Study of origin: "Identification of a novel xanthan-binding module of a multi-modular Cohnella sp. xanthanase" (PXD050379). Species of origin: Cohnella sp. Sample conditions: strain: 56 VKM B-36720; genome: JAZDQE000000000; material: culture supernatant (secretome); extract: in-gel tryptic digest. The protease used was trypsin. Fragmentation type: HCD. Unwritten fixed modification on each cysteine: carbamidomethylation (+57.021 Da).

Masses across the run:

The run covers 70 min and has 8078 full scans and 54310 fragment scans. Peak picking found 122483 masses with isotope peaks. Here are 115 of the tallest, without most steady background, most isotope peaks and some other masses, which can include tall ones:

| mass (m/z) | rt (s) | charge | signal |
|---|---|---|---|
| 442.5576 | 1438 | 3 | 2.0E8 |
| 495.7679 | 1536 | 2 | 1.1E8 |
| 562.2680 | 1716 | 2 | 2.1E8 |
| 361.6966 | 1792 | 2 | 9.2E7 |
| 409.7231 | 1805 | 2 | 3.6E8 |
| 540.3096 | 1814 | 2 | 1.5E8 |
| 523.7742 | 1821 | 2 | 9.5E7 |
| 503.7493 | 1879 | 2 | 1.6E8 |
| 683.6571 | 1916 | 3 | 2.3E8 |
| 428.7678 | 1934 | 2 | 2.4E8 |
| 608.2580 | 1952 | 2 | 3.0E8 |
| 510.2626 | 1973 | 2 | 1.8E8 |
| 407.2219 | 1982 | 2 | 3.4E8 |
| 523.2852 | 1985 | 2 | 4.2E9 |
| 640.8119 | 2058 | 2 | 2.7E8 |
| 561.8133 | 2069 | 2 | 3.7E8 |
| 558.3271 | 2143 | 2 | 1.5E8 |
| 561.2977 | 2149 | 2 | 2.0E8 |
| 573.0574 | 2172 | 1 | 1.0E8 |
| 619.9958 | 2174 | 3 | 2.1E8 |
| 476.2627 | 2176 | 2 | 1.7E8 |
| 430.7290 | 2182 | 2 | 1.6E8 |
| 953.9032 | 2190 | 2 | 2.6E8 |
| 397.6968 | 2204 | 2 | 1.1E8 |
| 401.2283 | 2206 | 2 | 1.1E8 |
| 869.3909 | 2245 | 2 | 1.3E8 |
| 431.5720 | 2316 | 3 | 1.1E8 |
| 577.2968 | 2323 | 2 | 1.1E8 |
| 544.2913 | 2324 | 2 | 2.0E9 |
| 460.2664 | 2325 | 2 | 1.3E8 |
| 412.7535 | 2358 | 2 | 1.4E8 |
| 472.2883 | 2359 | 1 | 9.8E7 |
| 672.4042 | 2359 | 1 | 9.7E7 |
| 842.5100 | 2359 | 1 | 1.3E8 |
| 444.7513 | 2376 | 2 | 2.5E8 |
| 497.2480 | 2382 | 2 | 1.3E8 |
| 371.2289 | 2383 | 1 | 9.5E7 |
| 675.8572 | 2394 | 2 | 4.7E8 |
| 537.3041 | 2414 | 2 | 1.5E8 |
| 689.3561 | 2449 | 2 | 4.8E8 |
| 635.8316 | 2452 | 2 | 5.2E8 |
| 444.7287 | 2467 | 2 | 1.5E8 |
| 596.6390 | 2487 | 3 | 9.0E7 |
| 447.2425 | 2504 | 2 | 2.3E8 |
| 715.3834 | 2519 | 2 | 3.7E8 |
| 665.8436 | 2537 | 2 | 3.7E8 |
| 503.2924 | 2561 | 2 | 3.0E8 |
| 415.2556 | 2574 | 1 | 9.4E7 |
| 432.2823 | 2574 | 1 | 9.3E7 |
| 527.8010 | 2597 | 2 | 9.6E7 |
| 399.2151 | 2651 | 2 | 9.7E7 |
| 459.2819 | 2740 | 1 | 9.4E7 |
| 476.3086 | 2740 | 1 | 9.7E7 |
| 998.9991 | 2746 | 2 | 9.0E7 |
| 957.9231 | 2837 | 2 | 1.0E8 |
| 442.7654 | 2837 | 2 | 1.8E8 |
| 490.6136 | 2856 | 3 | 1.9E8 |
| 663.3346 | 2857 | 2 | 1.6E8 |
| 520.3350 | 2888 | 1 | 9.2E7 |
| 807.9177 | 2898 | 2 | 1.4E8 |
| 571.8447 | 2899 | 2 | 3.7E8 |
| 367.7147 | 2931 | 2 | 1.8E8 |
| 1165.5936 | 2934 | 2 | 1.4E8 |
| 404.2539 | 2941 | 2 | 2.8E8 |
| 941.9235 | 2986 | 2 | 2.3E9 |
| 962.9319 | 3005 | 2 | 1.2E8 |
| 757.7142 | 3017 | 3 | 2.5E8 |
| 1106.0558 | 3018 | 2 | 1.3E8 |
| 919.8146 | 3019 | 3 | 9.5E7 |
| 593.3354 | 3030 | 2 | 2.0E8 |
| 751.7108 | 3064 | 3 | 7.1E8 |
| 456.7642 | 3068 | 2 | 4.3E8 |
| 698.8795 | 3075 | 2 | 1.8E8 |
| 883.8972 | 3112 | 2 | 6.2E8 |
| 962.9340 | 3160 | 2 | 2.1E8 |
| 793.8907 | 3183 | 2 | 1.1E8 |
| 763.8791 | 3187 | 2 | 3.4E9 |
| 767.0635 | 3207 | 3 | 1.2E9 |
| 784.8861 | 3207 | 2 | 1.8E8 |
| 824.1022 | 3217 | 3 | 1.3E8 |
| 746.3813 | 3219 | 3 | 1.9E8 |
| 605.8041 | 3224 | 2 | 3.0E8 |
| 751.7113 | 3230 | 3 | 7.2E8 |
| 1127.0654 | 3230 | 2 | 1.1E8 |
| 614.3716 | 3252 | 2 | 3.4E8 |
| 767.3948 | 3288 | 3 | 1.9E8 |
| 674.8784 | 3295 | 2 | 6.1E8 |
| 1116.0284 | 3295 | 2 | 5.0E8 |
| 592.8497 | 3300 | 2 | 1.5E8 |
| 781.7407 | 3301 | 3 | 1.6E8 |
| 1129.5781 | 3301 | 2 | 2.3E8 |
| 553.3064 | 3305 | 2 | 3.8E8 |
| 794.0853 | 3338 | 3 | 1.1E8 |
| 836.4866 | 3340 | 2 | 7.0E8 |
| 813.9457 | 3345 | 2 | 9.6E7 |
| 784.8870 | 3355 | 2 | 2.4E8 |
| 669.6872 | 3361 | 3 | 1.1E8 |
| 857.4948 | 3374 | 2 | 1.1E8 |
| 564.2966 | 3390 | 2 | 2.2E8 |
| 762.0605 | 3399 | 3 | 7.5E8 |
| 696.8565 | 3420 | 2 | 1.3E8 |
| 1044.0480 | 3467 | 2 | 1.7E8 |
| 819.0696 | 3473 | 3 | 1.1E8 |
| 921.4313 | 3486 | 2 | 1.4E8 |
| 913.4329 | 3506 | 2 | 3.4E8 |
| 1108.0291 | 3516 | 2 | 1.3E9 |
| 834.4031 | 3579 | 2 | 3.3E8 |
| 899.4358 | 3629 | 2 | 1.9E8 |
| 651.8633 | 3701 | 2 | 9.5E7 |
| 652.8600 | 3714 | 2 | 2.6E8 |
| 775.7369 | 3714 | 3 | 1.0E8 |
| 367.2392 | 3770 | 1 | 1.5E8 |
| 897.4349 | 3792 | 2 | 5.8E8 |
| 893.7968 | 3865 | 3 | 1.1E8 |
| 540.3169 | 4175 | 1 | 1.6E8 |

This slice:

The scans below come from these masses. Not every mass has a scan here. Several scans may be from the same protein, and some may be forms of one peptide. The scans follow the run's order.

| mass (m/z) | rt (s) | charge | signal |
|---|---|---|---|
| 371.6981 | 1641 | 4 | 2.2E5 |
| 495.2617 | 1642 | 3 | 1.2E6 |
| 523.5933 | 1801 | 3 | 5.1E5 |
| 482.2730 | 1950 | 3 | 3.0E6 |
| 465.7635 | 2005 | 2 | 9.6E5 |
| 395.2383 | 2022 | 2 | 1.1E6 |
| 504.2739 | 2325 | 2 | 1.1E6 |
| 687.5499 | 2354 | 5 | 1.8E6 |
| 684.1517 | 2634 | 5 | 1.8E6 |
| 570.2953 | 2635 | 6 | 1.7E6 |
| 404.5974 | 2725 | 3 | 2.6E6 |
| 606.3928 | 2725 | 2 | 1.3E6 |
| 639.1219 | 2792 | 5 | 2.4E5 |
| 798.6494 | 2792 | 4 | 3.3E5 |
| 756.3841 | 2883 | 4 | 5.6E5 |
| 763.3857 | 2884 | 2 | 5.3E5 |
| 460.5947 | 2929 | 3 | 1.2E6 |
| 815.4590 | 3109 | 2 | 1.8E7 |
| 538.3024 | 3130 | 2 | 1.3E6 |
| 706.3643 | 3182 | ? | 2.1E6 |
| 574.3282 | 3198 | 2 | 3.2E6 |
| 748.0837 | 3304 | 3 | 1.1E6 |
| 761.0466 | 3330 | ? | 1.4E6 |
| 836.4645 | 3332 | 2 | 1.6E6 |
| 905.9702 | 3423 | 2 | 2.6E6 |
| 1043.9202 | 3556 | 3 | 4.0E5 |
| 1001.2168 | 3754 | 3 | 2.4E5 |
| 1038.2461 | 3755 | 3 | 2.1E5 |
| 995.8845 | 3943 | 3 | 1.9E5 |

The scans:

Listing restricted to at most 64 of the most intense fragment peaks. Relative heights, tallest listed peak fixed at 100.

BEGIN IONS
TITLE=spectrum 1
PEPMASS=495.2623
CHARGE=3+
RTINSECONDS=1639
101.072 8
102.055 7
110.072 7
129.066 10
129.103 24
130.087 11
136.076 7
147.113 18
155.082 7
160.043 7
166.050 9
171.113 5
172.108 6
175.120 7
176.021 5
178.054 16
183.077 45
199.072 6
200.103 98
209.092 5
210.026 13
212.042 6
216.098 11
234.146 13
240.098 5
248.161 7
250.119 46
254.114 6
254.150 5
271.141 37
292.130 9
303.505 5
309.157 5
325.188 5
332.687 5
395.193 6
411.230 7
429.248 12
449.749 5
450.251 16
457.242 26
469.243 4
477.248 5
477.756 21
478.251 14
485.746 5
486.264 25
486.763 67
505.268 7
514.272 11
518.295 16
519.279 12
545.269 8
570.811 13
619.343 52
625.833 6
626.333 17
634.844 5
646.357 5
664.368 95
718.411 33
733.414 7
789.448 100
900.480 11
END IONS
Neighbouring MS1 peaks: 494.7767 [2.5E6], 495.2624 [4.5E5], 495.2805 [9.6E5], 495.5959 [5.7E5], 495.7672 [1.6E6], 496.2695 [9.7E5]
Possible sequences:
1) TNQIEGHFKPGQK, probable
From: Orotate phosphoribosyltransferase (pyrE, A0ABT6TIJ4, Cohnella hashimotonis)
Explained peaks:
y(1): 147.113
y(4): 429.248
y(8)^2: 449.749
y(9)^2: 514.272
y(10)^2: 570.811
y(11)^2: 634.844
b(2): 216.098
b(4): 457.242
y(1)-18: 129.103
y(1)-17: 130.087
y(9)-18^2: 505.268
y(11)-18^2: 625.833
y(11)-17^2: 626.333
b(2)-17: 199.072
Imm-Q: 101.072
Imm-E: 102.055
Imm-H: 110.072

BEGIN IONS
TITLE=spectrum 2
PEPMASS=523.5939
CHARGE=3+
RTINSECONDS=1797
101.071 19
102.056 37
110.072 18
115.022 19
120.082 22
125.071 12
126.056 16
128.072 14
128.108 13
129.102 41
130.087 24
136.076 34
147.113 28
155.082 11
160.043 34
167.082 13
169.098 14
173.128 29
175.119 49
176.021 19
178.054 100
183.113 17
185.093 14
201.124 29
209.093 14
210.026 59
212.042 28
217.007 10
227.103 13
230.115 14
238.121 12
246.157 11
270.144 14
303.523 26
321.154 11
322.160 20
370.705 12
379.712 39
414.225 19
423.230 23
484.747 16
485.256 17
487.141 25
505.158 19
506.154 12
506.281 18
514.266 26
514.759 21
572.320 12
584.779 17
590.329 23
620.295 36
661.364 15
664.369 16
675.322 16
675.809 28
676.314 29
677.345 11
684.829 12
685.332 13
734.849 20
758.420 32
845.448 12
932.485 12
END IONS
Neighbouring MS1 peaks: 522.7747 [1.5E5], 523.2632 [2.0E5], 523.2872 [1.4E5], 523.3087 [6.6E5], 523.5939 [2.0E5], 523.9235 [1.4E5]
Possible sequences:
1) VTQAFAQEKENM[Oxidation]R selected as M+1, secure
From: ABC transporter ATP-binding protein (KB449_11325, A0ABT6TFE0, Cohnella hashimotonis)
Explained peaks:
y(1): 175.119
y(9)^2: 584.779
y(10)^2: 620.295
y(12)^2: 734.849
b(2): 201.124
y(5)-18: 675.322
y(5)-17: 676.314
y(11)-17^2: 675.809
b(2)-18: 183.113
a(2): 173.128
Imm-Q: 101.071
Imm-E: 102.056
Imm-F: 120.082

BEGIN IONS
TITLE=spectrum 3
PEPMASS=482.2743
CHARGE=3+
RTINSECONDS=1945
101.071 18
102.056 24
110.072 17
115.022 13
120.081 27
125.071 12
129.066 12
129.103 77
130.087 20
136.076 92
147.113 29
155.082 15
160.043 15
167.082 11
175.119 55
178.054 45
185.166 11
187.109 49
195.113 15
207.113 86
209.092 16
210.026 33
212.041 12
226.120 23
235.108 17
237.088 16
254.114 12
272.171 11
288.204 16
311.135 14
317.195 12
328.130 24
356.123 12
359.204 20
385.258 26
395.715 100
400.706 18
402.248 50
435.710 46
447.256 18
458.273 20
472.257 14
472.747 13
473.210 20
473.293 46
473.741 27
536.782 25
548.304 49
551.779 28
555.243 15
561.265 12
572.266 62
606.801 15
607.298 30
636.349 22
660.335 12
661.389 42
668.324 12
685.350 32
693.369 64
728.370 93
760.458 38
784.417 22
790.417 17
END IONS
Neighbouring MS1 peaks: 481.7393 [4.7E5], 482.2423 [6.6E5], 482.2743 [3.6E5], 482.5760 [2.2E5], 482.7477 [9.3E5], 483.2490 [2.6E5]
Possible sequences:
1) KDDNVIVITGKDK, secure
From: Large ribosomal subunit protein uL24 (rplX, A0ABT6T993, Cohnella hashimotonis)
Explained peaks:
y(1): 147.113
y(4): 447.256
y(5): 548.304
y(6): 661.389
y(7): 760.458
b(5): 572.266
b(6): 685.350
b(7): 784.417
y(1)-18: 129.103
y(1)-17: 130.087
y(3)-17^2: 187.109
b(2)-18: 226.120
b(5)-17: 555.243
b(6)-17: 668.324

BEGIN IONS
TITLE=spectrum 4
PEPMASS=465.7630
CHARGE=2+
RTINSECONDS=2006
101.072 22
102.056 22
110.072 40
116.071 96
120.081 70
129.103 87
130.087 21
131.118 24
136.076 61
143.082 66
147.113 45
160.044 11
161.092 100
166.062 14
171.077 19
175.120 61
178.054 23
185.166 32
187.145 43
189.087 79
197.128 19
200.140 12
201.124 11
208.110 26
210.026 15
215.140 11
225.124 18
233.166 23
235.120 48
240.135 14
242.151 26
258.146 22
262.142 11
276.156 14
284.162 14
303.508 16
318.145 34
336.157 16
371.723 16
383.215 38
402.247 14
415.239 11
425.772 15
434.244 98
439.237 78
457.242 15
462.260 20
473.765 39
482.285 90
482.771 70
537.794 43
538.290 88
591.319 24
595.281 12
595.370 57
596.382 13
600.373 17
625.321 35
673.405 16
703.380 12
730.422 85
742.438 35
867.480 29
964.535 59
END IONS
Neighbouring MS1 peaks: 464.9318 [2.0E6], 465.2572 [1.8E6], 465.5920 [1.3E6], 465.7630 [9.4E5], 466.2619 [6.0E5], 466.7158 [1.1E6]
Possible sequences:
1) TSFIVAHR, secure
From: ABC transporter ATP-binding protein (KB449_11325, A0ABT6TFE0, Cohnella hashimotonis)
Explained peaks:
y(1): 175.120
y(3): 383.215
y(4): 482.285
y(5): 595.370
y(6): 742.438
y(6)^2: 371.723
y(7)^2: 415.239
b(2): 189.087
b(3): 336.157
b(2)-18: 171.077
b(3)-18: 318.145
a(2): 161.092
Imm-H: 110.072
Imm-F: 120.081
Apparently also in the isolation window: STIQPHGGTLINR (3+, m/z 465.26): y(3) 402.247, y(6) 673.405, y(7) 730.422, y(8) 867.480, y(9) 964.535

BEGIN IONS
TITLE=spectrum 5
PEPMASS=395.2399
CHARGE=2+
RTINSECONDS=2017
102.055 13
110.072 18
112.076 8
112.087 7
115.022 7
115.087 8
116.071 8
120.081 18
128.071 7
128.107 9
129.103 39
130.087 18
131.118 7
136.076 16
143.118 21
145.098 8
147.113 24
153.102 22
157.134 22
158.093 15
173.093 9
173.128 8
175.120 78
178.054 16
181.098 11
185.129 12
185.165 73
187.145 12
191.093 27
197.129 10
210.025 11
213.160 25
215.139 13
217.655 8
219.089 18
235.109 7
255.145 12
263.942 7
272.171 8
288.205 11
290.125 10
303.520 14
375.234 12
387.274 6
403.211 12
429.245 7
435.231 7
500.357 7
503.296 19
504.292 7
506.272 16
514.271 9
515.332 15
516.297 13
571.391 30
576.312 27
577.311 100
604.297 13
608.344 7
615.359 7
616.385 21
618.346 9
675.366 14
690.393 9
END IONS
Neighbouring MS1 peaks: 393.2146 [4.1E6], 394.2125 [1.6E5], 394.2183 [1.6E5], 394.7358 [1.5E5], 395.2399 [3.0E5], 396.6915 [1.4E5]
Possible sequences:
1) VIAAYPR, probable
From: Large ribosomal subunit protein uL24 (rplX, A0ABT6T993, Cohnella hashimotonis)
Explained peaks:
y(1): 175.120
y(2): 272.171
y(3): 435.231
y(4): 506.272
y(5): 577.311
y(6): 690.393
b(2): 213.160
b(6): 615.359
y(1)-17: 158.093
y(2)-17: 255.145
a(2): 185.165
Imm-R-17: 112.087
Imm-Y: 136.076

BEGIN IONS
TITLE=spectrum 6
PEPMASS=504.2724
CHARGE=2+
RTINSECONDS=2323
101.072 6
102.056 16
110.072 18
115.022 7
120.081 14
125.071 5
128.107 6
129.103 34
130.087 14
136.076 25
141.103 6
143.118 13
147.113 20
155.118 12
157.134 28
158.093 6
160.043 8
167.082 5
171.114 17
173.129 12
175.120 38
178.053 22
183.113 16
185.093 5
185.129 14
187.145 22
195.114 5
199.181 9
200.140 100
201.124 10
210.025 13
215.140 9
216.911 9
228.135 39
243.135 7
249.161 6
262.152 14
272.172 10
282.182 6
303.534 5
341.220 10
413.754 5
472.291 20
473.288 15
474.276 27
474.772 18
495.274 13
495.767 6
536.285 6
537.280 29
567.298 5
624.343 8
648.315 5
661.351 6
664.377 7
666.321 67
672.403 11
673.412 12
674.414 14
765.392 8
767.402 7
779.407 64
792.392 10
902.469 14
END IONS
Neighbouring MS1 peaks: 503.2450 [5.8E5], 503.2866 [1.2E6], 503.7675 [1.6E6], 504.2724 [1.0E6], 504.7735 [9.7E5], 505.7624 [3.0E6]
Possible sequences:
1) NLIEAQYR selected as M+1, probable
From: ABC transporter ATP-binding protein (KB449_11325, A0ABT6TFE0, Cohnella hashimotonis)
Explained peaks:
y(1): 175.120
y(4): 537.280
y(5): 666.321
y(6): 779.407
b(2): 228.135
b(3): 341.220
y(1)-17: 158.093
y(5)-18: 648.315
a(2): 200.140
Imm-Q: 101.072
Imm-E: 102.056
Imm-Y: 136.076

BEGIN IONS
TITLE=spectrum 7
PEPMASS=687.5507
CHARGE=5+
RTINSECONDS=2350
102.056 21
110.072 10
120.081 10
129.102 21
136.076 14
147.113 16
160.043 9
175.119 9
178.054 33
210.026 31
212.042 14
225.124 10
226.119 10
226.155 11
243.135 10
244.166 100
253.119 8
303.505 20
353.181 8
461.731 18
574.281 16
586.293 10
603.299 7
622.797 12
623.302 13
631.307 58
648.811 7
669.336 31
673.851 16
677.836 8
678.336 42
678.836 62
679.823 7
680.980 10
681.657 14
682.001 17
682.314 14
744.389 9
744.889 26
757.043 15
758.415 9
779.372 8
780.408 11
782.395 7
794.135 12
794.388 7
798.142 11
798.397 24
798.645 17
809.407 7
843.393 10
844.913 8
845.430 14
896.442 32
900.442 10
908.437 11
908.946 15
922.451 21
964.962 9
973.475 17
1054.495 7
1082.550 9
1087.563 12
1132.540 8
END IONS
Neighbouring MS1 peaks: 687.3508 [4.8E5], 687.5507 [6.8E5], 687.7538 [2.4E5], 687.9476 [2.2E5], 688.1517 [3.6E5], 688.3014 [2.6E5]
Possible sequences:
1) HTRPSQTNPQGGIIEQEAPIHVSNVM[Oxidation]HVDPK selected as M+1, favoured
From: Large ribosomal subunit protein uL24 (rplX, A0ABT6T993, Cohnella hashimotonis), if the peptide is right
Explained peaks:
y(1): 147.113
y(2): 244.166
y(13)^2: 744.889
y(14)^2: 780.408
y(15)^2: 844.913
y(16)^2: 908.946
y(17)^2: 973.475
b(8): 922.451
b(8)^2: 461.731
b(10)^2: 574.281
b(12)^2: 631.307
b(14)^2: 744.389
y(1)-18: 129.102
y(2)-18: 226.155
y(16)-17^2: 900.442
y(17)-17^2: 964.962
b(12)-17^2: 622.797
b(13)-18^2: 678.836
Imm-E: 102.056
Imm-H: 110.072
b(12)-17^2 13C: 623.302

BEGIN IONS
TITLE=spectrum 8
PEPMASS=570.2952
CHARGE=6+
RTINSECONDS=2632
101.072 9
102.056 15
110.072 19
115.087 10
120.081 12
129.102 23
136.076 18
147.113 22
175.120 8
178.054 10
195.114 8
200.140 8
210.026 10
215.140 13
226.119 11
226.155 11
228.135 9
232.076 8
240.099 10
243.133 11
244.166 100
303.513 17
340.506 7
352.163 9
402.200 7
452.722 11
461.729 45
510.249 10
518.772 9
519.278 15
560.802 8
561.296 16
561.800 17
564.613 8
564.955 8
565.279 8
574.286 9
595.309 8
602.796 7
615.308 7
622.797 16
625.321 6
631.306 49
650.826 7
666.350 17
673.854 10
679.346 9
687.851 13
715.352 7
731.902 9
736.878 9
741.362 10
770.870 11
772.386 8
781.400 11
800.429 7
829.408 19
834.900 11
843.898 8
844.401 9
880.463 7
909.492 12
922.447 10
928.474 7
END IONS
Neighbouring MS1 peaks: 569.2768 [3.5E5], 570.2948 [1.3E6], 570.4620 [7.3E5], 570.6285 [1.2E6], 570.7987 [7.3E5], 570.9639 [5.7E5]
Possible sequences:
1) HTRPSQTNPQGGIIEQEAPIHVSNVMHVDPK, probable
From: Large ribosomal subunit protein uL24 (rplX, A0ABT6T993, Cohnella hashimotonis)
Explained peaks:
y(1): 147.113
y(2): 244.166
b(8): 922.447
b(8)^2: 461.729
b(9)^2: 510.249
b(9)^3: 340.506
b(10)^2: 574.286
b(11)^2: 602.796
b(11)^3: 402.200
b(12)^2: 631.306
b(13)^2: 687.851
y(1)-18: 129.102
y(2)-18: 226.155
b(5)-18: 561.296
b(8)-18^2: 452.722
b(10)-18^2: 565.279
b(12)-17^2: 622.797
int(IE-28): 215.140
int(PQ): 226.119
int(GGI): 228.135
int(IE): 243.133
int(HVD): 352.163
Imm-Q: 101.072
Imm-E: 102.056
Imm-H: 110.072

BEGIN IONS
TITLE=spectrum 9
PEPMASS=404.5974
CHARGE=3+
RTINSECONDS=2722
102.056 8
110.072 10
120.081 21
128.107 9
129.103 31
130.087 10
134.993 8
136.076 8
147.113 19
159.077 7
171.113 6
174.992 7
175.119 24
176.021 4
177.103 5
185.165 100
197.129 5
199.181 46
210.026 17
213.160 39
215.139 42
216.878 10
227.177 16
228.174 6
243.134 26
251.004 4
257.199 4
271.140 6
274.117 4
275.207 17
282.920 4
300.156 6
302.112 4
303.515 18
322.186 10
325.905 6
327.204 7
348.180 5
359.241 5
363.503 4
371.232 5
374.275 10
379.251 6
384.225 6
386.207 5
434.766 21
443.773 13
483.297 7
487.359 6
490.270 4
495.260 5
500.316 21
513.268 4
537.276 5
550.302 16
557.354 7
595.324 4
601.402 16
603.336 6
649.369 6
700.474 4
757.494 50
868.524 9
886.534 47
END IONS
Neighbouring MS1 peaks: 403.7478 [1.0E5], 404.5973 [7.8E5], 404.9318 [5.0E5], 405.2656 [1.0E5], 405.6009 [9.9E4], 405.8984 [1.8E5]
Possible sequences:
1) VLIEGVNLVKK, secure
From: Large ribosomal subunit protein uL24 (rplX, A0ABT6T993, Cohnella hashimotonis)
Explained peaks:
y(1): 147.113
y(2): 275.207
y(3): 374.275
y(4): 487.359
y(5): 601.402
y(6): 700.474
y(7): 757.494
y(7)^2: 379.251
y(8): 886.534
y(8)^2: 443.773
y(9)^2: 500.316
b(2): 213.160
y(1)-18: 129.103
y(1)-17: 130.087
y(2)-18: 257.199
y(8)-18: 868.524
y(8)-18^2: 434.766
a(2): 185.165
int(LI-28): 199.181
int(IE-28): 215.139
int(LI): 227.177
int(IE): 243.134
int(GVN): 271.140
int(IEG): 300.156
int(VNL): 327.204
int(GVNL): 384.225
Imm-E: 102.056

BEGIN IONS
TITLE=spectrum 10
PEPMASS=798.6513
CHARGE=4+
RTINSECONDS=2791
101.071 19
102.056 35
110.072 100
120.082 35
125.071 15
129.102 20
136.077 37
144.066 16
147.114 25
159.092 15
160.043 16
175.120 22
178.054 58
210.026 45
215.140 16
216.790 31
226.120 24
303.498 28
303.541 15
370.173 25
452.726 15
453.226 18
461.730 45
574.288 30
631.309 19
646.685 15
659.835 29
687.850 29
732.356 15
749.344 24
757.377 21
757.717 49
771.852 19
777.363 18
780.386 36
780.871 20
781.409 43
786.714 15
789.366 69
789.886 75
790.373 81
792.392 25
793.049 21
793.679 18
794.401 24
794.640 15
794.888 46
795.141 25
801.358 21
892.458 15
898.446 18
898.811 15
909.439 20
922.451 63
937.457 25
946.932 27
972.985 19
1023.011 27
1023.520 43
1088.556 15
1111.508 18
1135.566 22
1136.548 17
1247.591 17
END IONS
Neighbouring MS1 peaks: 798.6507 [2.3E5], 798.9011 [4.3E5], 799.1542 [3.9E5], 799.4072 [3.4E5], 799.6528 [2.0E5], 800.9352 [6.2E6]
Against scan 8, the neutral mass is about 225.15 Da lighter. The peaks in common include that scan's b(8), b(8)^2, b(10)^2, b(12)^2 and b(13)^2.
Possible sequences:
1) HTRPSQTNPQGGIIEQEAPIHVSNVMHVD, probable
From: Large ribosomal subunit protein uL24 (rplX, A0ABT6T993, Cohnella hashimotonis)
Explained peaks:
y(3): 370.173
y(7): 801.358
y(12)^2: 659.835
y(16)^2: 909.439
y(19)^2: 1023.011
y(21)^2: 1135.566
y(21)^3: 757.377
b(8): 922.451
b(8)^2: 461.730
b(10)^2: 574.288
b(12)^2: 631.309
b(13)^2: 687.850
b(17)^2: 937.457
b(18)^2: 972.985
b(8)-18^2: 452.726
prec-17^4: 794.401
Imm-Q: 101.071
Imm-E: 102.056
Imm-H: 110.072
y(21)^3 13C: 757.717
y(19)^2 13C: 1023.520

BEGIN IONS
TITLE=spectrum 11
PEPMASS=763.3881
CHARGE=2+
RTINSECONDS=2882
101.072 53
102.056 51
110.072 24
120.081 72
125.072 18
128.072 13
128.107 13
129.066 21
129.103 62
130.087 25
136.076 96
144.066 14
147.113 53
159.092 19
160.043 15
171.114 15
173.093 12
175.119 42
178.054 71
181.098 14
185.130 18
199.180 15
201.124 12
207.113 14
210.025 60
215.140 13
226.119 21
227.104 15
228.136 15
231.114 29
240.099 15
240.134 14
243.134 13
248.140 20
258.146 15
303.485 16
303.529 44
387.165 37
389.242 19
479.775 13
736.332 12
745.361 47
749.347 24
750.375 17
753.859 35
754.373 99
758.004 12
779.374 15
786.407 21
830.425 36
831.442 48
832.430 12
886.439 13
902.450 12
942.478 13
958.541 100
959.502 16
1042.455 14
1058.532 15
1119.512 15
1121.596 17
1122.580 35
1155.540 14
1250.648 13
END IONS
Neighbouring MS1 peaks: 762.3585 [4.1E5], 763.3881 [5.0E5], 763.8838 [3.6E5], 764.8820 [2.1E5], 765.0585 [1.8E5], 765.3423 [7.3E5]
Possible sequences:
1) QFQYQDDVLIEK, secure
From: ABC transporter ATP-binding protein (KB449_11325, A0ABT6TFE0, Cohnella hashimotonis)
Explained peaks:
y(1): 147.113
y(3): 389.242
y(7): 831.442
y(8): 959.502
y(9): 1122.580
y(10): 1250.648
y(1)-18: 129.103
y(1)-17: 130.087
y(2)-18: 258.146
y(8)-17: 942.478
b(3)-17: 387.165
b(9)-18: 1119.512
a(1): 101.072
a(2): 248.140
prec-18^2: 754.373
Imm-E: 102.056
Imm-F: 120.081
Imm-Y: 136.076

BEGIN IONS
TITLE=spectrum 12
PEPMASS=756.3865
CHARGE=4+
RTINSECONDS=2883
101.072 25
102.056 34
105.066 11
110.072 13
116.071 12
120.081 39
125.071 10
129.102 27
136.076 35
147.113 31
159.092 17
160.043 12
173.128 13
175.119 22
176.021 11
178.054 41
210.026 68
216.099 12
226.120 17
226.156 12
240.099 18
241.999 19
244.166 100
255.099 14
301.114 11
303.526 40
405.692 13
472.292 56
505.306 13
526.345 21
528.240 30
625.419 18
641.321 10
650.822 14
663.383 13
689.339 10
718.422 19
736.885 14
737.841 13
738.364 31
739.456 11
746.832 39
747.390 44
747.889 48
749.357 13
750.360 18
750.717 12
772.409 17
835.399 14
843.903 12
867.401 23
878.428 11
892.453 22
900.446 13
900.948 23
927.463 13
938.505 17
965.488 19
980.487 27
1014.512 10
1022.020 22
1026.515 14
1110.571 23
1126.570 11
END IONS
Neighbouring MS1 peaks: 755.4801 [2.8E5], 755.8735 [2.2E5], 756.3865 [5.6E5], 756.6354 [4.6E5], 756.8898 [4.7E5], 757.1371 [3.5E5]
Compared with scan 8, this peptide measures about 394.21 Da lighter. Recurring here: that scan's y(1) and y(2). Shifted by that mass: scan 8's b(8) to 528.240 (b(5) here).
Possible sequences:
1) PSQTNPQGGIIEQEAPIHVSNVMHVDPK, probable
From: Large ribosomal subunit protein uL24 (rplX, A0ABT6T993, Cohnella hashimotonis)
Explained peaks:
y(1): 147.113
y(2): 244.166
y(9): 1026.515
y(13)^2: 736.885
y(14)^2: 772.409
y(16)^2: 900.948
y(17)^2: 965.488
y(18)^2: 1022.020
b(5): 528.240
b(9): 867.401
b(10): 980.487
y(1)-18: 129.102
y(2)-18: 226.156
y(16)-17^2: 892.453
y(21)-18^2: 1126.570
Imm-Q: 101.072
Imm-E: 102.056
Imm-H: 110.072

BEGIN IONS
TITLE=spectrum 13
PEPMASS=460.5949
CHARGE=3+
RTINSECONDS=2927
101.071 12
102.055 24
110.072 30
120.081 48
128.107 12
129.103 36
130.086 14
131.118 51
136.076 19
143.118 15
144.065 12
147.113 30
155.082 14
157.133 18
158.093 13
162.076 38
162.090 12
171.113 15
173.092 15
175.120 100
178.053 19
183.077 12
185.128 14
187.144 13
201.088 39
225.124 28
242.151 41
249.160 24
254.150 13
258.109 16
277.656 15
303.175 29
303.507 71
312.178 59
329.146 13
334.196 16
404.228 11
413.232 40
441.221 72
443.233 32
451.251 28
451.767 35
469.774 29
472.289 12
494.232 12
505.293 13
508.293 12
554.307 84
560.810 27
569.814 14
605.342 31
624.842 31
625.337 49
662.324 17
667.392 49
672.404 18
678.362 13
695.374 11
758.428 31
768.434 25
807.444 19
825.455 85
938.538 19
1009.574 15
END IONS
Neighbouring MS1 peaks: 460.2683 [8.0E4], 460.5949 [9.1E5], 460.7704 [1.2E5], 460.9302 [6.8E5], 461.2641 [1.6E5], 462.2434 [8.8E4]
Possible sequences:
1) IQEALGTLLEHR, secure
From: ABC transporter ATP-binding protein (KB449_11325, A0ABT6TFE0, Cohnella hashimotonis)
Explained peaks:
y(1): 175.120
y(2): 312.178
y(3): 441.221
y(4): 554.307
y(4)^2: 277.656
y(5): 667.392
y(5)^2: 334.196
y(6): 768.434
y(7): 825.455
y(7)^2: 413.232
y(8): 938.538
y(8)^2: 469.774
y(9): 1009.574
y(9)^2: 505.293
y(10)^2: 569.814
b(2): 242.151
y(1)-17: 158.093
y(7)-18: 807.444
y(7)-18^2: 404.228
y(10)-18^2: 560.810
y(11)-18^2: 624.842
y(11)-17^2: 625.337
b(2)-17: 225.124
b(7)-18: 695.374
int(LG-28): 143.118
int(AL-28): 157.133
int(LG): 171.113
int(EA-28): 173.092
int(EA-18): 183.077
int(AL): 185.128
int(EA): 201.088
int(QE): 258.109
int(QEA): 329.146
Imm-Q: 101.071
Imm-E: 102.055
Imm-H: 110.072

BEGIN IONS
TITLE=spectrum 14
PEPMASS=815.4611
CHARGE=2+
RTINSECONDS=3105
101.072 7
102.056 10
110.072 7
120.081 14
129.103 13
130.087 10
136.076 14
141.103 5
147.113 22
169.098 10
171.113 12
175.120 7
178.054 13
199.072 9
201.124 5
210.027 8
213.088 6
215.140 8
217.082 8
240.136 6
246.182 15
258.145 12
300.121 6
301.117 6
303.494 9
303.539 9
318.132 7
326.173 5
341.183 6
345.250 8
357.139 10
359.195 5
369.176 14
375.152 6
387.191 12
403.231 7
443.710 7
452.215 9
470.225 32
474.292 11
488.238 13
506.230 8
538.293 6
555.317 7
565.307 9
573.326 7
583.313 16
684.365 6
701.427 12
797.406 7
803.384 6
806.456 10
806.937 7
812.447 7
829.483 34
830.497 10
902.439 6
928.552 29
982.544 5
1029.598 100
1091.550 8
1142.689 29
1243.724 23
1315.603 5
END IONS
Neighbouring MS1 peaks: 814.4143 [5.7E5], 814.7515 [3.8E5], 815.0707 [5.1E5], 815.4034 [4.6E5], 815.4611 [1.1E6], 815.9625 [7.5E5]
Possible sequences:
1) LGSETITVQNLEVVK, secure
From: Large ribosomal subunit protein uL3 (rplC, A0ABT6TAM5, Cohnella hashimotonis)
Explained peaks:
y(1): 147.113
y(2): 246.182
y(3): 345.250
y(4): 474.292
y(6): 701.427
y(7): 829.483
y(8): 928.552
y(9): 1029.598
y(10): 1142.689
y(11): 1243.724
b(2): 171.113
b(3): 258.145
b(4): 387.191
b(5): 488.238
y(1)-18: 129.103
y(1)-17: 130.087
y(7)-17: 812.447
b(3)-18: 240.136
b(4)-18: 369.176
b(5)-18: 470.225
b(6)-18: 583.313
b(7)-18: 684.365
a(4): 359.195
prec-18^2: 806.456
prec-17^2: 806.937
int(SE-18): 199.072
int(TV): 201.124
int(TI): 215.140
int(SE): 217.082
int(SET-18): 300.121
int(SET): 318.132
int(GSET): 375.152
Imm-Q: 101.072
Imm-E: 102.056

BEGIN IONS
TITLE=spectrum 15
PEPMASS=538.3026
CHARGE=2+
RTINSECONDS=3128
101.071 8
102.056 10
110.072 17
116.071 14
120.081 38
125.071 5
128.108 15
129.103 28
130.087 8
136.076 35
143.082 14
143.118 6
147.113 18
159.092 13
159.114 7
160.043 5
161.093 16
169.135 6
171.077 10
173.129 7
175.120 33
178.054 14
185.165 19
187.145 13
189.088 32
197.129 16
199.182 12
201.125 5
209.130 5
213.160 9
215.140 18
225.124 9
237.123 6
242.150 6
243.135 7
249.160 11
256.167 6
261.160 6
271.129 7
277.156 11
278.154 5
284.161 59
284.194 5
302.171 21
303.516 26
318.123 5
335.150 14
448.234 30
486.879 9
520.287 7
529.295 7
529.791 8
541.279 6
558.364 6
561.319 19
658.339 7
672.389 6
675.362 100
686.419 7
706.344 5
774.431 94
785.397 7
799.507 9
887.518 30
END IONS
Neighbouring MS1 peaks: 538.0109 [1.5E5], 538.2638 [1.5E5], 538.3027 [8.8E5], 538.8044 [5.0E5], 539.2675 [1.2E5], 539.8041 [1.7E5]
Possible sequences:
1) STIVNLLCR, probable
2) STIVNLICR, outside chance
These differ only by I and L, which have the same mass.
From: ABC transporter ATP-binding protein (KB449_11325, A0ABT6TFE0, Cohnella hashimotonis)
Explained peaks (best match):
y(1): 175.120
y(2): 335.150
y(3): 448.234
y(4): 561.319
y(5): 675.362
y(6): 774.431
y(7): 887.518
b(2): 189.088
b(3): 302.171
y(2)-17: 318.123
y(5)-17: 658.339
b(2)-18: 171.077
b(3)-18: 284.161
a(2): 161.093
prec-18^2: 529.295
prec-17^2: 529.791
int(IV-28): 185.165
int(TI-28): 187.145
int(TI-18): 197.129
int(IV): 213.160
int(TI): 215.140

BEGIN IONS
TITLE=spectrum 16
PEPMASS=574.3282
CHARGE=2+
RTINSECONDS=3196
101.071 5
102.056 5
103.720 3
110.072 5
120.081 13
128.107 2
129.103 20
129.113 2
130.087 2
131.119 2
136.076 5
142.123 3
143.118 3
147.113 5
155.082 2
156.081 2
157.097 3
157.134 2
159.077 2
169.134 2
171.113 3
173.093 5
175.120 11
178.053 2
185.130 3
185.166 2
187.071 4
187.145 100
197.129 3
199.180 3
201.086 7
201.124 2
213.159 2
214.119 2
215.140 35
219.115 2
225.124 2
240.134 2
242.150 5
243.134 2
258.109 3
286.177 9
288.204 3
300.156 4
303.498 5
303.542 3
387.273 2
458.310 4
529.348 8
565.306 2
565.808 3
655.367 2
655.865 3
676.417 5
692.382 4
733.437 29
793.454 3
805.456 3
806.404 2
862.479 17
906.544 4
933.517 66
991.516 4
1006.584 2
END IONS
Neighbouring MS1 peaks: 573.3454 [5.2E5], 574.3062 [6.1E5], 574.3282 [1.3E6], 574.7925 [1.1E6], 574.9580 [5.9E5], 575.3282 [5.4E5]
Possible sequences:
1) TIAEGFAAVIR, secure
From: Orotate phosphoribosyltransferase (pyrE, A0ABT6TIJ4, Cohnella hashimotonis)
Explained peaks:
y(1): 175.120
y(2): 288.204
y(3): 387.273
y(4): 458.310
y(5): 529.348
y(6): 676.417
y(7): 733.437
y(8): 862.479
y(9): 933.517
b(2): 215.140
b(3): 286.177
b(2)-18: 197.129
a(2): 187.145
int(AV-28): 143.118
int(IA-28): 157.134
int(EG-28): 159.077
int(AV): 171.113
int(AE-28): 173.093
int(IA): 185.130
int(VI-28): 185.166
int(EG): 187.071
int(AE): 201.086
int(VI): 213.159
int(FA): 219.115
int(AAV): 242.150
int(AEG): 258.109
Imm-E: 102.056
Imm-F: 120.081
Imm-R: 129.113

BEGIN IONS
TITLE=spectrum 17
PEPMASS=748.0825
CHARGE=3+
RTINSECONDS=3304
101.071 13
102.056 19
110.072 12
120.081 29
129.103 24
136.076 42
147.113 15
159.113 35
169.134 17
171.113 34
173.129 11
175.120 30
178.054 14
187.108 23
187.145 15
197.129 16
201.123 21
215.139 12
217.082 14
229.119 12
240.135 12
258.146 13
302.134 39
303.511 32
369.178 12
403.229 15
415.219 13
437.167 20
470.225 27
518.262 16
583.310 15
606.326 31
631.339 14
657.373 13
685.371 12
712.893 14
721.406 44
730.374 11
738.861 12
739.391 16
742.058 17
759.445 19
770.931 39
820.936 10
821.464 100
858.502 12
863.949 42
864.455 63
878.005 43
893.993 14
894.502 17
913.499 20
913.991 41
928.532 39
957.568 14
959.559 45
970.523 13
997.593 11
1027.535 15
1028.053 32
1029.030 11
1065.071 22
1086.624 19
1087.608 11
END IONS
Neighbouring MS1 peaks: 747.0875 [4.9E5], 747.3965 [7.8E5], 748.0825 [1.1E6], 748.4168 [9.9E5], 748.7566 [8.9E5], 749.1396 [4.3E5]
Compared with scan 14, the neutral mass is about 612.32 Da heavier. The peaks in common include that scan's b(2) and b(3). Shifted by that mass: that scan's y(1) to 759.445 (y(6) here), y(2) to 858.502 (y(7) here), y(3) to 957.568 (y(8) here), y(4) to 1086.624 (y(9) here).
Possible sequences:
1) LGSETITVQNLEVVKIDVER, secure
From: Large ribosomal subunit protein uL3 (rplC, A0ABT6TAM5, Cohnella hashimotonis)
Explained peaks:
y(1): 175.120
y(3): 403.229
y(4): 518.262
y(5): 631.339
y(6): 759.445
y(7): 858.502
y(8): 957.568
y(9): 1086.624
y(11)^2: 657.373
y(12)^2: 721.406
y(13)^2: 770.931
y(14)^2: 821.464
y(15)^2: 878.005
y(16)^2: 928.532
y(19)^2: 1065.071
b(2): 171.113
b(3): 258.146
y(12)-17^2: 712.893
y(18)-17^2: 1028.053
b(3)-18: 240.135
b(4)-18: 369.178
b(5)-18: 470.225
b(6)-18: 583.310
int(TV-28): 173.129
int(TI-28): 187.145
int(TI-18): 197.129
int(TV): 201.123
int(TI): 215.139
int(SE): 217.082
int(EV): 229.119
Imm-Q: 101.071
Imm-E: 102.056

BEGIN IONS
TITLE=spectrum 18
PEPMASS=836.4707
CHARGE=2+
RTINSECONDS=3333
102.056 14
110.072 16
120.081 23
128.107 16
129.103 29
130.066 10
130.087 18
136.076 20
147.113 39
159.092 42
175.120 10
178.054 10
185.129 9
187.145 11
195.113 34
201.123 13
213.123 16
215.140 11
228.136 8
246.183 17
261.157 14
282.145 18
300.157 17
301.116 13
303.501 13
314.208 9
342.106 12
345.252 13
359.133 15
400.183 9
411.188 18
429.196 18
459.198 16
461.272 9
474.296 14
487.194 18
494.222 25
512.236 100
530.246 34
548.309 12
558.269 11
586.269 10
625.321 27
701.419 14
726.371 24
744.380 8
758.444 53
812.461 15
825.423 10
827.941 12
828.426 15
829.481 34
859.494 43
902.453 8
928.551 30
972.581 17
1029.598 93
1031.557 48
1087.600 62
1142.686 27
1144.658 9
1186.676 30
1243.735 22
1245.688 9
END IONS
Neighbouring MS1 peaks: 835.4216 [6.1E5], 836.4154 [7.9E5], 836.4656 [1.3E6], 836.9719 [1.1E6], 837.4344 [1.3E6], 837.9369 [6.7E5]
Against scan 14, this peptide measures about 42.02 Da heavier. Shared peaks include that scan's y(3), y(4), y(6), y(7), y(8), y(9), y(10) and y(11). Shifted by that mass: scan 14's b(3) to 300.157, b(5) to 530.246.
Possible sequences:
1) [Acetyl]-LGSETITVQNLEVVK, probable
From: Large ribosomal subunit protein uL3 (rplC, A0ABT6TAM5, Cohnella hashimotonis)
Explained peaks:
y(1): 147.113
y(2): 246.183
y(3): 345.252
y(4): 474.296
y(6): 701.419
y(7): 829.481
y(8): 928.551
y(9): 1029.598
y(10): 1142.686
y(11): 1243.735
b(2): 213.123
b(3): 300.157
b(4): 429.196
b(5): 530.246
b(7): 744.380
y(1)-18: 129.103
y(1)-17: 130.087
y(7)-17: 812.461
b(2)-18: 195.113
b(3)-18: 282.145
b(4)-18: 411.188
b(5)-18: 512.236
b(6)-18: 625.321
b(7)-18: 726.371
a(1): 128.107
a(2): 185.129
prec-17^2: 827.941
int(TI-28): 187.145
int(TV): 201.123
int(TI): 215.140
int(VQ): 228.136
int(ITV): 314.208
Imm-E: 102.056

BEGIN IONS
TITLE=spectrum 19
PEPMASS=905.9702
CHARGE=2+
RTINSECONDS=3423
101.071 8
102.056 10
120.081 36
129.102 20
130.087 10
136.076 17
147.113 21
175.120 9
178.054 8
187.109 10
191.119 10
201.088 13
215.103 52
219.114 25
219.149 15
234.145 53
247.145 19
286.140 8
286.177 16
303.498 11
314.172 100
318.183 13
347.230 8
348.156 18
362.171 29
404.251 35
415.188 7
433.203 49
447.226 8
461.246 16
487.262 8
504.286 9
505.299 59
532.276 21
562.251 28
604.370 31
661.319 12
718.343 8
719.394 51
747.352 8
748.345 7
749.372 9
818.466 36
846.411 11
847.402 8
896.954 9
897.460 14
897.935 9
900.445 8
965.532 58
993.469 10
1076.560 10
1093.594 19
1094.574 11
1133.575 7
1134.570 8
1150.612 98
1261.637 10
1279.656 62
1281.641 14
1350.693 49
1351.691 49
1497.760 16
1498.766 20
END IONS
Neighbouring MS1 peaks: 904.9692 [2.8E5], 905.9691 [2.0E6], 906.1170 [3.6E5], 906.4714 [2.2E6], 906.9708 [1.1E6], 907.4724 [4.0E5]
Possible sequences:
1) VDVFAEGQFVDVTGISK, secure
From: Large ribosomal subunit protein uL3 (rplC, A0ABT6TAM5, Cohnella hashimotonis)
Explained peaks:
y(1): 147.113
y(2): 234.145
y(3): 347.230
y(4): 404.251
y(5): 505.299
y(6): 604.370
y(7): 719.394
y(8): 818.466
y(9): 965.532
y(10): 1093.594
y(11): 1150.612
y(12): 1279.656
y(13): 1350.693
y(14): 1497.760
b(2): 215.103
b(3): 314.172
b(5): 532.276
b(6): 661.319
b(7): 718.343
b(9): 993.469
y(1)-18: 129.102
y(1)-17: 130.087
y(10)-17: 1076.560
y(12)-18: 1261.637
a(2): 187.109
a(3): 286.177
a(5): 504.286
prec-18^2: 896.954
prec-17^2: 897.460
int(FA-28): 191.119
int(AE): 201.088
int(FA): 219.114
int(VF-28): 219.149
int(VF): 247.145
int(VFA): 318.183
int(FAE): 348.156
int(DVF): 362.171
int(VFAE): 447.226
Imm-Q: 101.071
Imm-E: 102.056
Imm-F: 120.081
y(13) 13C: 1351.691
y(14) 13C: 1498.766

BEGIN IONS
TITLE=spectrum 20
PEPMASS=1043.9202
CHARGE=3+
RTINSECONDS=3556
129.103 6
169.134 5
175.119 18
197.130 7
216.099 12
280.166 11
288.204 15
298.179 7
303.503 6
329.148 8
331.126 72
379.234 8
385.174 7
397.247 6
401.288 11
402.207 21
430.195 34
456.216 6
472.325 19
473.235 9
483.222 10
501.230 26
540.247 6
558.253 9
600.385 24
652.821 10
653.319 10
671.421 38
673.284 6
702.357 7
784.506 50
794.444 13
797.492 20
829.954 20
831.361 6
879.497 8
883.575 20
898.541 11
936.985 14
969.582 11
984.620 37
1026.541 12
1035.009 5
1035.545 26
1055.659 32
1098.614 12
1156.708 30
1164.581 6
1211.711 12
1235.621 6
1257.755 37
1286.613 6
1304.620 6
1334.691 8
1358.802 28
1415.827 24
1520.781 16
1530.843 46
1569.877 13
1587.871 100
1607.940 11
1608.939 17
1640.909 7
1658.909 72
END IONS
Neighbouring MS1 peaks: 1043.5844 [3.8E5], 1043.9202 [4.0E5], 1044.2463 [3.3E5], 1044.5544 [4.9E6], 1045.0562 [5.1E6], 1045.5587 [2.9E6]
Possible sequences:
1) KLGM[Oxidation]TQVFAADGSVVPVTVIEATPNVVLQK selected as M+2, uncertain
From: Large ribosomal subunit protein uL3 (rplC, A0ABT6TAM5, Cohnella hashimotonis), if the peptide is right
Explained peaks:
y(7): 797.492
y(8): 898.541
y(9): 969.582
y(10): 1098.614
y(11): 1211.711
y(15): 1607.940
b(12): 1235.621
b(15): 1520.781
y(1)-18: 129.103
b(13)-18: 1304.620
b(13)-18^2: 652.821
b(13)-17^2: 653.319
b(14)-18^2: 702.357
y(15) 13C: 1608.939

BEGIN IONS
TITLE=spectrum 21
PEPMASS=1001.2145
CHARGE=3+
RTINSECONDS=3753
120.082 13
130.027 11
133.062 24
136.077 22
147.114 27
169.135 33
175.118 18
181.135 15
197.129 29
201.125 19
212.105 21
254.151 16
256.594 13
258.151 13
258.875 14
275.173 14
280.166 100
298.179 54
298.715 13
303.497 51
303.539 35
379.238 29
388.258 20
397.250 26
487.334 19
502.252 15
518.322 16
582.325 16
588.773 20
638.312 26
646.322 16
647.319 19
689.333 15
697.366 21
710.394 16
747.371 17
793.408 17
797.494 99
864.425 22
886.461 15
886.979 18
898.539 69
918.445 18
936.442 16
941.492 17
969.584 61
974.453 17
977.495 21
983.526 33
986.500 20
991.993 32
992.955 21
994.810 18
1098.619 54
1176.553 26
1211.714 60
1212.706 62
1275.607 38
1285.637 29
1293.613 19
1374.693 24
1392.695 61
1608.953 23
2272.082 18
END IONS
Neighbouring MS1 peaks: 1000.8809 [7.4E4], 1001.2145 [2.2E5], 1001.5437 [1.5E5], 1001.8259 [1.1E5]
Possible sequences:
1) LGM[Oxidation]TQVFAADGSVVPVTVIEATPNVVLQK selected as M+2, probable
From: Large ribosomal subunit protein uL3 (rplC, A0ABT6TAM5, Cohnella hashimotonis)
Explained peaks:
y(1): 147.114
y(2): 275.173
y(3): 388.258
y(4): 487.334
y(7): 797.494
y(8): 898.539
y(9): 969.584
y(10): 1098.619
y(11): 1211.714
b(6): 646.322
b(7): 793.408
b(8): 864.425
b(13): 1293.613
b(14): 1392.695
y(2)-17: 258.151
b(3)-64: 254.151
b(6)-64: 582.325
b(9)-17: 918.445
b(10)-64: 986.500
b(12)-18: 1176.553
b(13)-18: 1275.607
b(14)-18: 1374.693
int(PVT-18): 280.166
int(PVT): 298.179
int(VPVT): 397.250
Imm-F: 120.082

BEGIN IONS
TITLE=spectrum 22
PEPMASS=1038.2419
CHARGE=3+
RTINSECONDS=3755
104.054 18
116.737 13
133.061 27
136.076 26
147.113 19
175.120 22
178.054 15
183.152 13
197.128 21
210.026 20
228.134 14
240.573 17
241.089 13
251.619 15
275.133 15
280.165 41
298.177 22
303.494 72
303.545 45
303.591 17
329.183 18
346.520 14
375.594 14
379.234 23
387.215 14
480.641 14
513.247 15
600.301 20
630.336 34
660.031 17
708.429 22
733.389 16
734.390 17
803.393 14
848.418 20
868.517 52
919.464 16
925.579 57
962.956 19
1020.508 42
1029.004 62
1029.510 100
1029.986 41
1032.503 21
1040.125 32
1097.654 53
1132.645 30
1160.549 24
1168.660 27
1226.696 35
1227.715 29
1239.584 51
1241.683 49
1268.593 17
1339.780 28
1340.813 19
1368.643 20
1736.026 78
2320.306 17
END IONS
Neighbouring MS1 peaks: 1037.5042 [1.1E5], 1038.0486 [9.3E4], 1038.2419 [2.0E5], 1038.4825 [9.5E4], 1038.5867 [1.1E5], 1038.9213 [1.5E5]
Possible sequences:
1) LGMTQVFAADGSVVPVTVIEATPNVVLQKK selected as M+1, probable
From: Large ribosomal subunit protein uL3 (rplC, A0ABT6TAM5, Cohnella hashimotonis)
Explained peaks:
y(1): 147.113
y(8): 925.579
y(10): 1097.654
y(11): 1226.696
y(12): 1339.780
y(16): 1736.026
y(16)^2: 868.517
y(22)^2: 1132.645
y(24)^2: 1241.683
b(6): 630.336
b(8): 848.418
b(9): 919.464
b(5)-18: 513.247
b(12)-18: 1160.549
int(PVT-18): 280.165
int(PVT): 298.177
int(TQV): 329.183
Imm-M: 104.054

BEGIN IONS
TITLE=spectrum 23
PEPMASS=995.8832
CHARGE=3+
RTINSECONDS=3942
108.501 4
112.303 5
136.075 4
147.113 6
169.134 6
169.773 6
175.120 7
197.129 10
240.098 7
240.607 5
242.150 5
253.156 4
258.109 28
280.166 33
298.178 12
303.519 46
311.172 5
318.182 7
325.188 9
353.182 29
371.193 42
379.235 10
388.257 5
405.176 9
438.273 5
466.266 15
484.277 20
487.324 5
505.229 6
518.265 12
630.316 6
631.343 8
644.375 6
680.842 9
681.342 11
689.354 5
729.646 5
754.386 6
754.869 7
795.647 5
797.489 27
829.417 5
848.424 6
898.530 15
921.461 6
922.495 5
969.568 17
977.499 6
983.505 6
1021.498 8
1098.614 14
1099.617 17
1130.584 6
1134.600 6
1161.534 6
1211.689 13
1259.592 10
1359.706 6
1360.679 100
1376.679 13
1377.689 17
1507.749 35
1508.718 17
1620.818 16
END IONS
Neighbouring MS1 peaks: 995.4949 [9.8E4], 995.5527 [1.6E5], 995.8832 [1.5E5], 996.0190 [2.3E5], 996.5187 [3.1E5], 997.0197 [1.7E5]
Possible sequences:
1) LGMTQVFAADGSVVPVTVIEATPNVVLQK selected as M+2, probable
From: Large ribosomal subunit protein uL3 (rplC, A0ABT6TAM5, Cohnella hashimotonis)
Explained peaks:
y(1): 147.113
y(3): 388.257
y(4): 487.324
y(7): 797.489
y(8): 898.530
y(9): 969.568
y(10): 1098.614
y(11): 1211.689
b(6): 630.316
b(8): 848.424
b(14): 1376.679
b(12)-17: 1161.534
b(13)-18: 1259.592
y(10) 13C: 1099.617
b(14) 13C: 1377.689

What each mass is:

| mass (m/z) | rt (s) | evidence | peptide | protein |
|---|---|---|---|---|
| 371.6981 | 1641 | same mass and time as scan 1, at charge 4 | TNQIEGHFKPGQK | pyrE |
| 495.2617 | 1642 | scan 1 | TNQIEGHFKPGQK | pyrE |
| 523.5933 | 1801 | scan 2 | VTQAFAQEKENM[Oxidation]R selected as M+1 | ABC transporter ATP-binding protein (A0ABT6TFE0) |
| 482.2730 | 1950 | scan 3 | KDDNVIVITGKDK | rplX |
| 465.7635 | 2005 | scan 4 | TSFIVAHR | ABC transporter ATP-binding protein (A0ABT6TFE0) |
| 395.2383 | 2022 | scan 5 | VIAAYPR | rplX |
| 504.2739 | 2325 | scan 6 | NLIEAQYR selected as M+1 | ABC transporter ATP-binding protein (A0ABT6TFE0) |
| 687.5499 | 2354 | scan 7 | HTRPSQTNPQGGIIEQEAPIHVSNVM[Oxidation]HVDPK selected as M+1 (uncertain) | rplX, if the peptide is right |
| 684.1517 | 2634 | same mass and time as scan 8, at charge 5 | HTRPSQTNPQGGIIEQEAPIHVSNVMHVDPK | rplX |
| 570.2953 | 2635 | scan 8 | HTRPSQTNPQGGIIEQEAPIHVSNVMHVDPK | rplX |
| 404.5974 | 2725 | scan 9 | VLIEGVNLVKK | rplX |
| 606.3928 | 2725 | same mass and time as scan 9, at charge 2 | VLIEGVNLVKK | rplX |
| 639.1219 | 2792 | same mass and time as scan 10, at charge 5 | HTRPSQTNPQGGIIEQEAPIHVSNVMHVD | rplX |
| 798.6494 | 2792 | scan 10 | HTRPSQTNPQGGIIEQEAPIHVSNVMHVD | rplX |
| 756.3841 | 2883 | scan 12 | PSQTNPQGGIIEQEAPIHVSNVMHVDPK | rplX |
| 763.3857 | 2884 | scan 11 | QFQYQDDVLIEK | ABC transporter ATP-binding protein (A0ABT6TFE0) |
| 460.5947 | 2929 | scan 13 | IQEALGTLLEHR | ABC transporter ATP-binding protein (A0ABT6TFE0) |
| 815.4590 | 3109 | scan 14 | LGSETITVQNLEVVK | rplC |
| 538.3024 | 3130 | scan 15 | STIVNLLCR | ABC transporter ATP-binding protein (A0ABT6TFE0) |
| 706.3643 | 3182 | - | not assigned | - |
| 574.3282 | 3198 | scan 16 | TIAEGFAAVIR | pyrE |
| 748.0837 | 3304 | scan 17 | LGSETITVQNLEVVKIDVER | rplC |
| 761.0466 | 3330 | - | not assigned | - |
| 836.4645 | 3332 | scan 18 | [Acetyl]-LGSETITVQNLEVVK | rplC |
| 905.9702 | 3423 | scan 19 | VDVFAEGQFVDVTGISK | rplC |
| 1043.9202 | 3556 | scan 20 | KLGM[Oxidation]TQVFAADGSVVPVTVIEATPNVVLQK selected as M+2 (uncertain) | rplC, if the peptide is right |
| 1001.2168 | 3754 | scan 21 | LGM[Oxidation]TQVFAADGSVVPVTVIEATPNVVLQK selected as M+2 | rplC |
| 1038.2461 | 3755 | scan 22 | LGMTQVFAADGSVVPVTVIEATPNVVLQKK selected as M+1 | rplC |
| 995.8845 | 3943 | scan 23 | LGMTQVFAADGSVVPVTVIEATPNVVLQK selected as M+2 | rplC |

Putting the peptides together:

- Scans 1 and 16: 2 peptides of Orotate phosphoribosyltransferase (pyrE, A0ABT6TIJ4, Cohnella hashimotonis). These scans cover residues 58-68 and 112-124 of its 217 residues.
- Scans 2, 4, 6, 11, 13 and 15: 6 peptides of ABC transporter ATP-binding protein (KB449_11325, A0ABT6TFE0, Cohnella hashimotonis). These scans cover residues 4-15, 230-242, 398-406, 533-552 and 588-595 of its 599 residues.
- Scans 3, 5, 8, 9, 10 and 12: 6 peptides of Large ribosomal subunit protein uL24 (rplX, A0ABT6T993, Cohnella hashimotonis). These scans cover residues 19-31, 37-43 and 47-88 of its 117 residues. Scan 7 may belong here too.
- Scans 14, 17, 18, 19, 21, 22 and 23: 5 peptides of Large ribosomal subunit protein uL3 (rplC, A0ABT6TAM5, Cohnella hashimotonis). These scans cover residues 9-38, 96-112 and 162-181 of its 206 residues. Scan 20 may belong here too.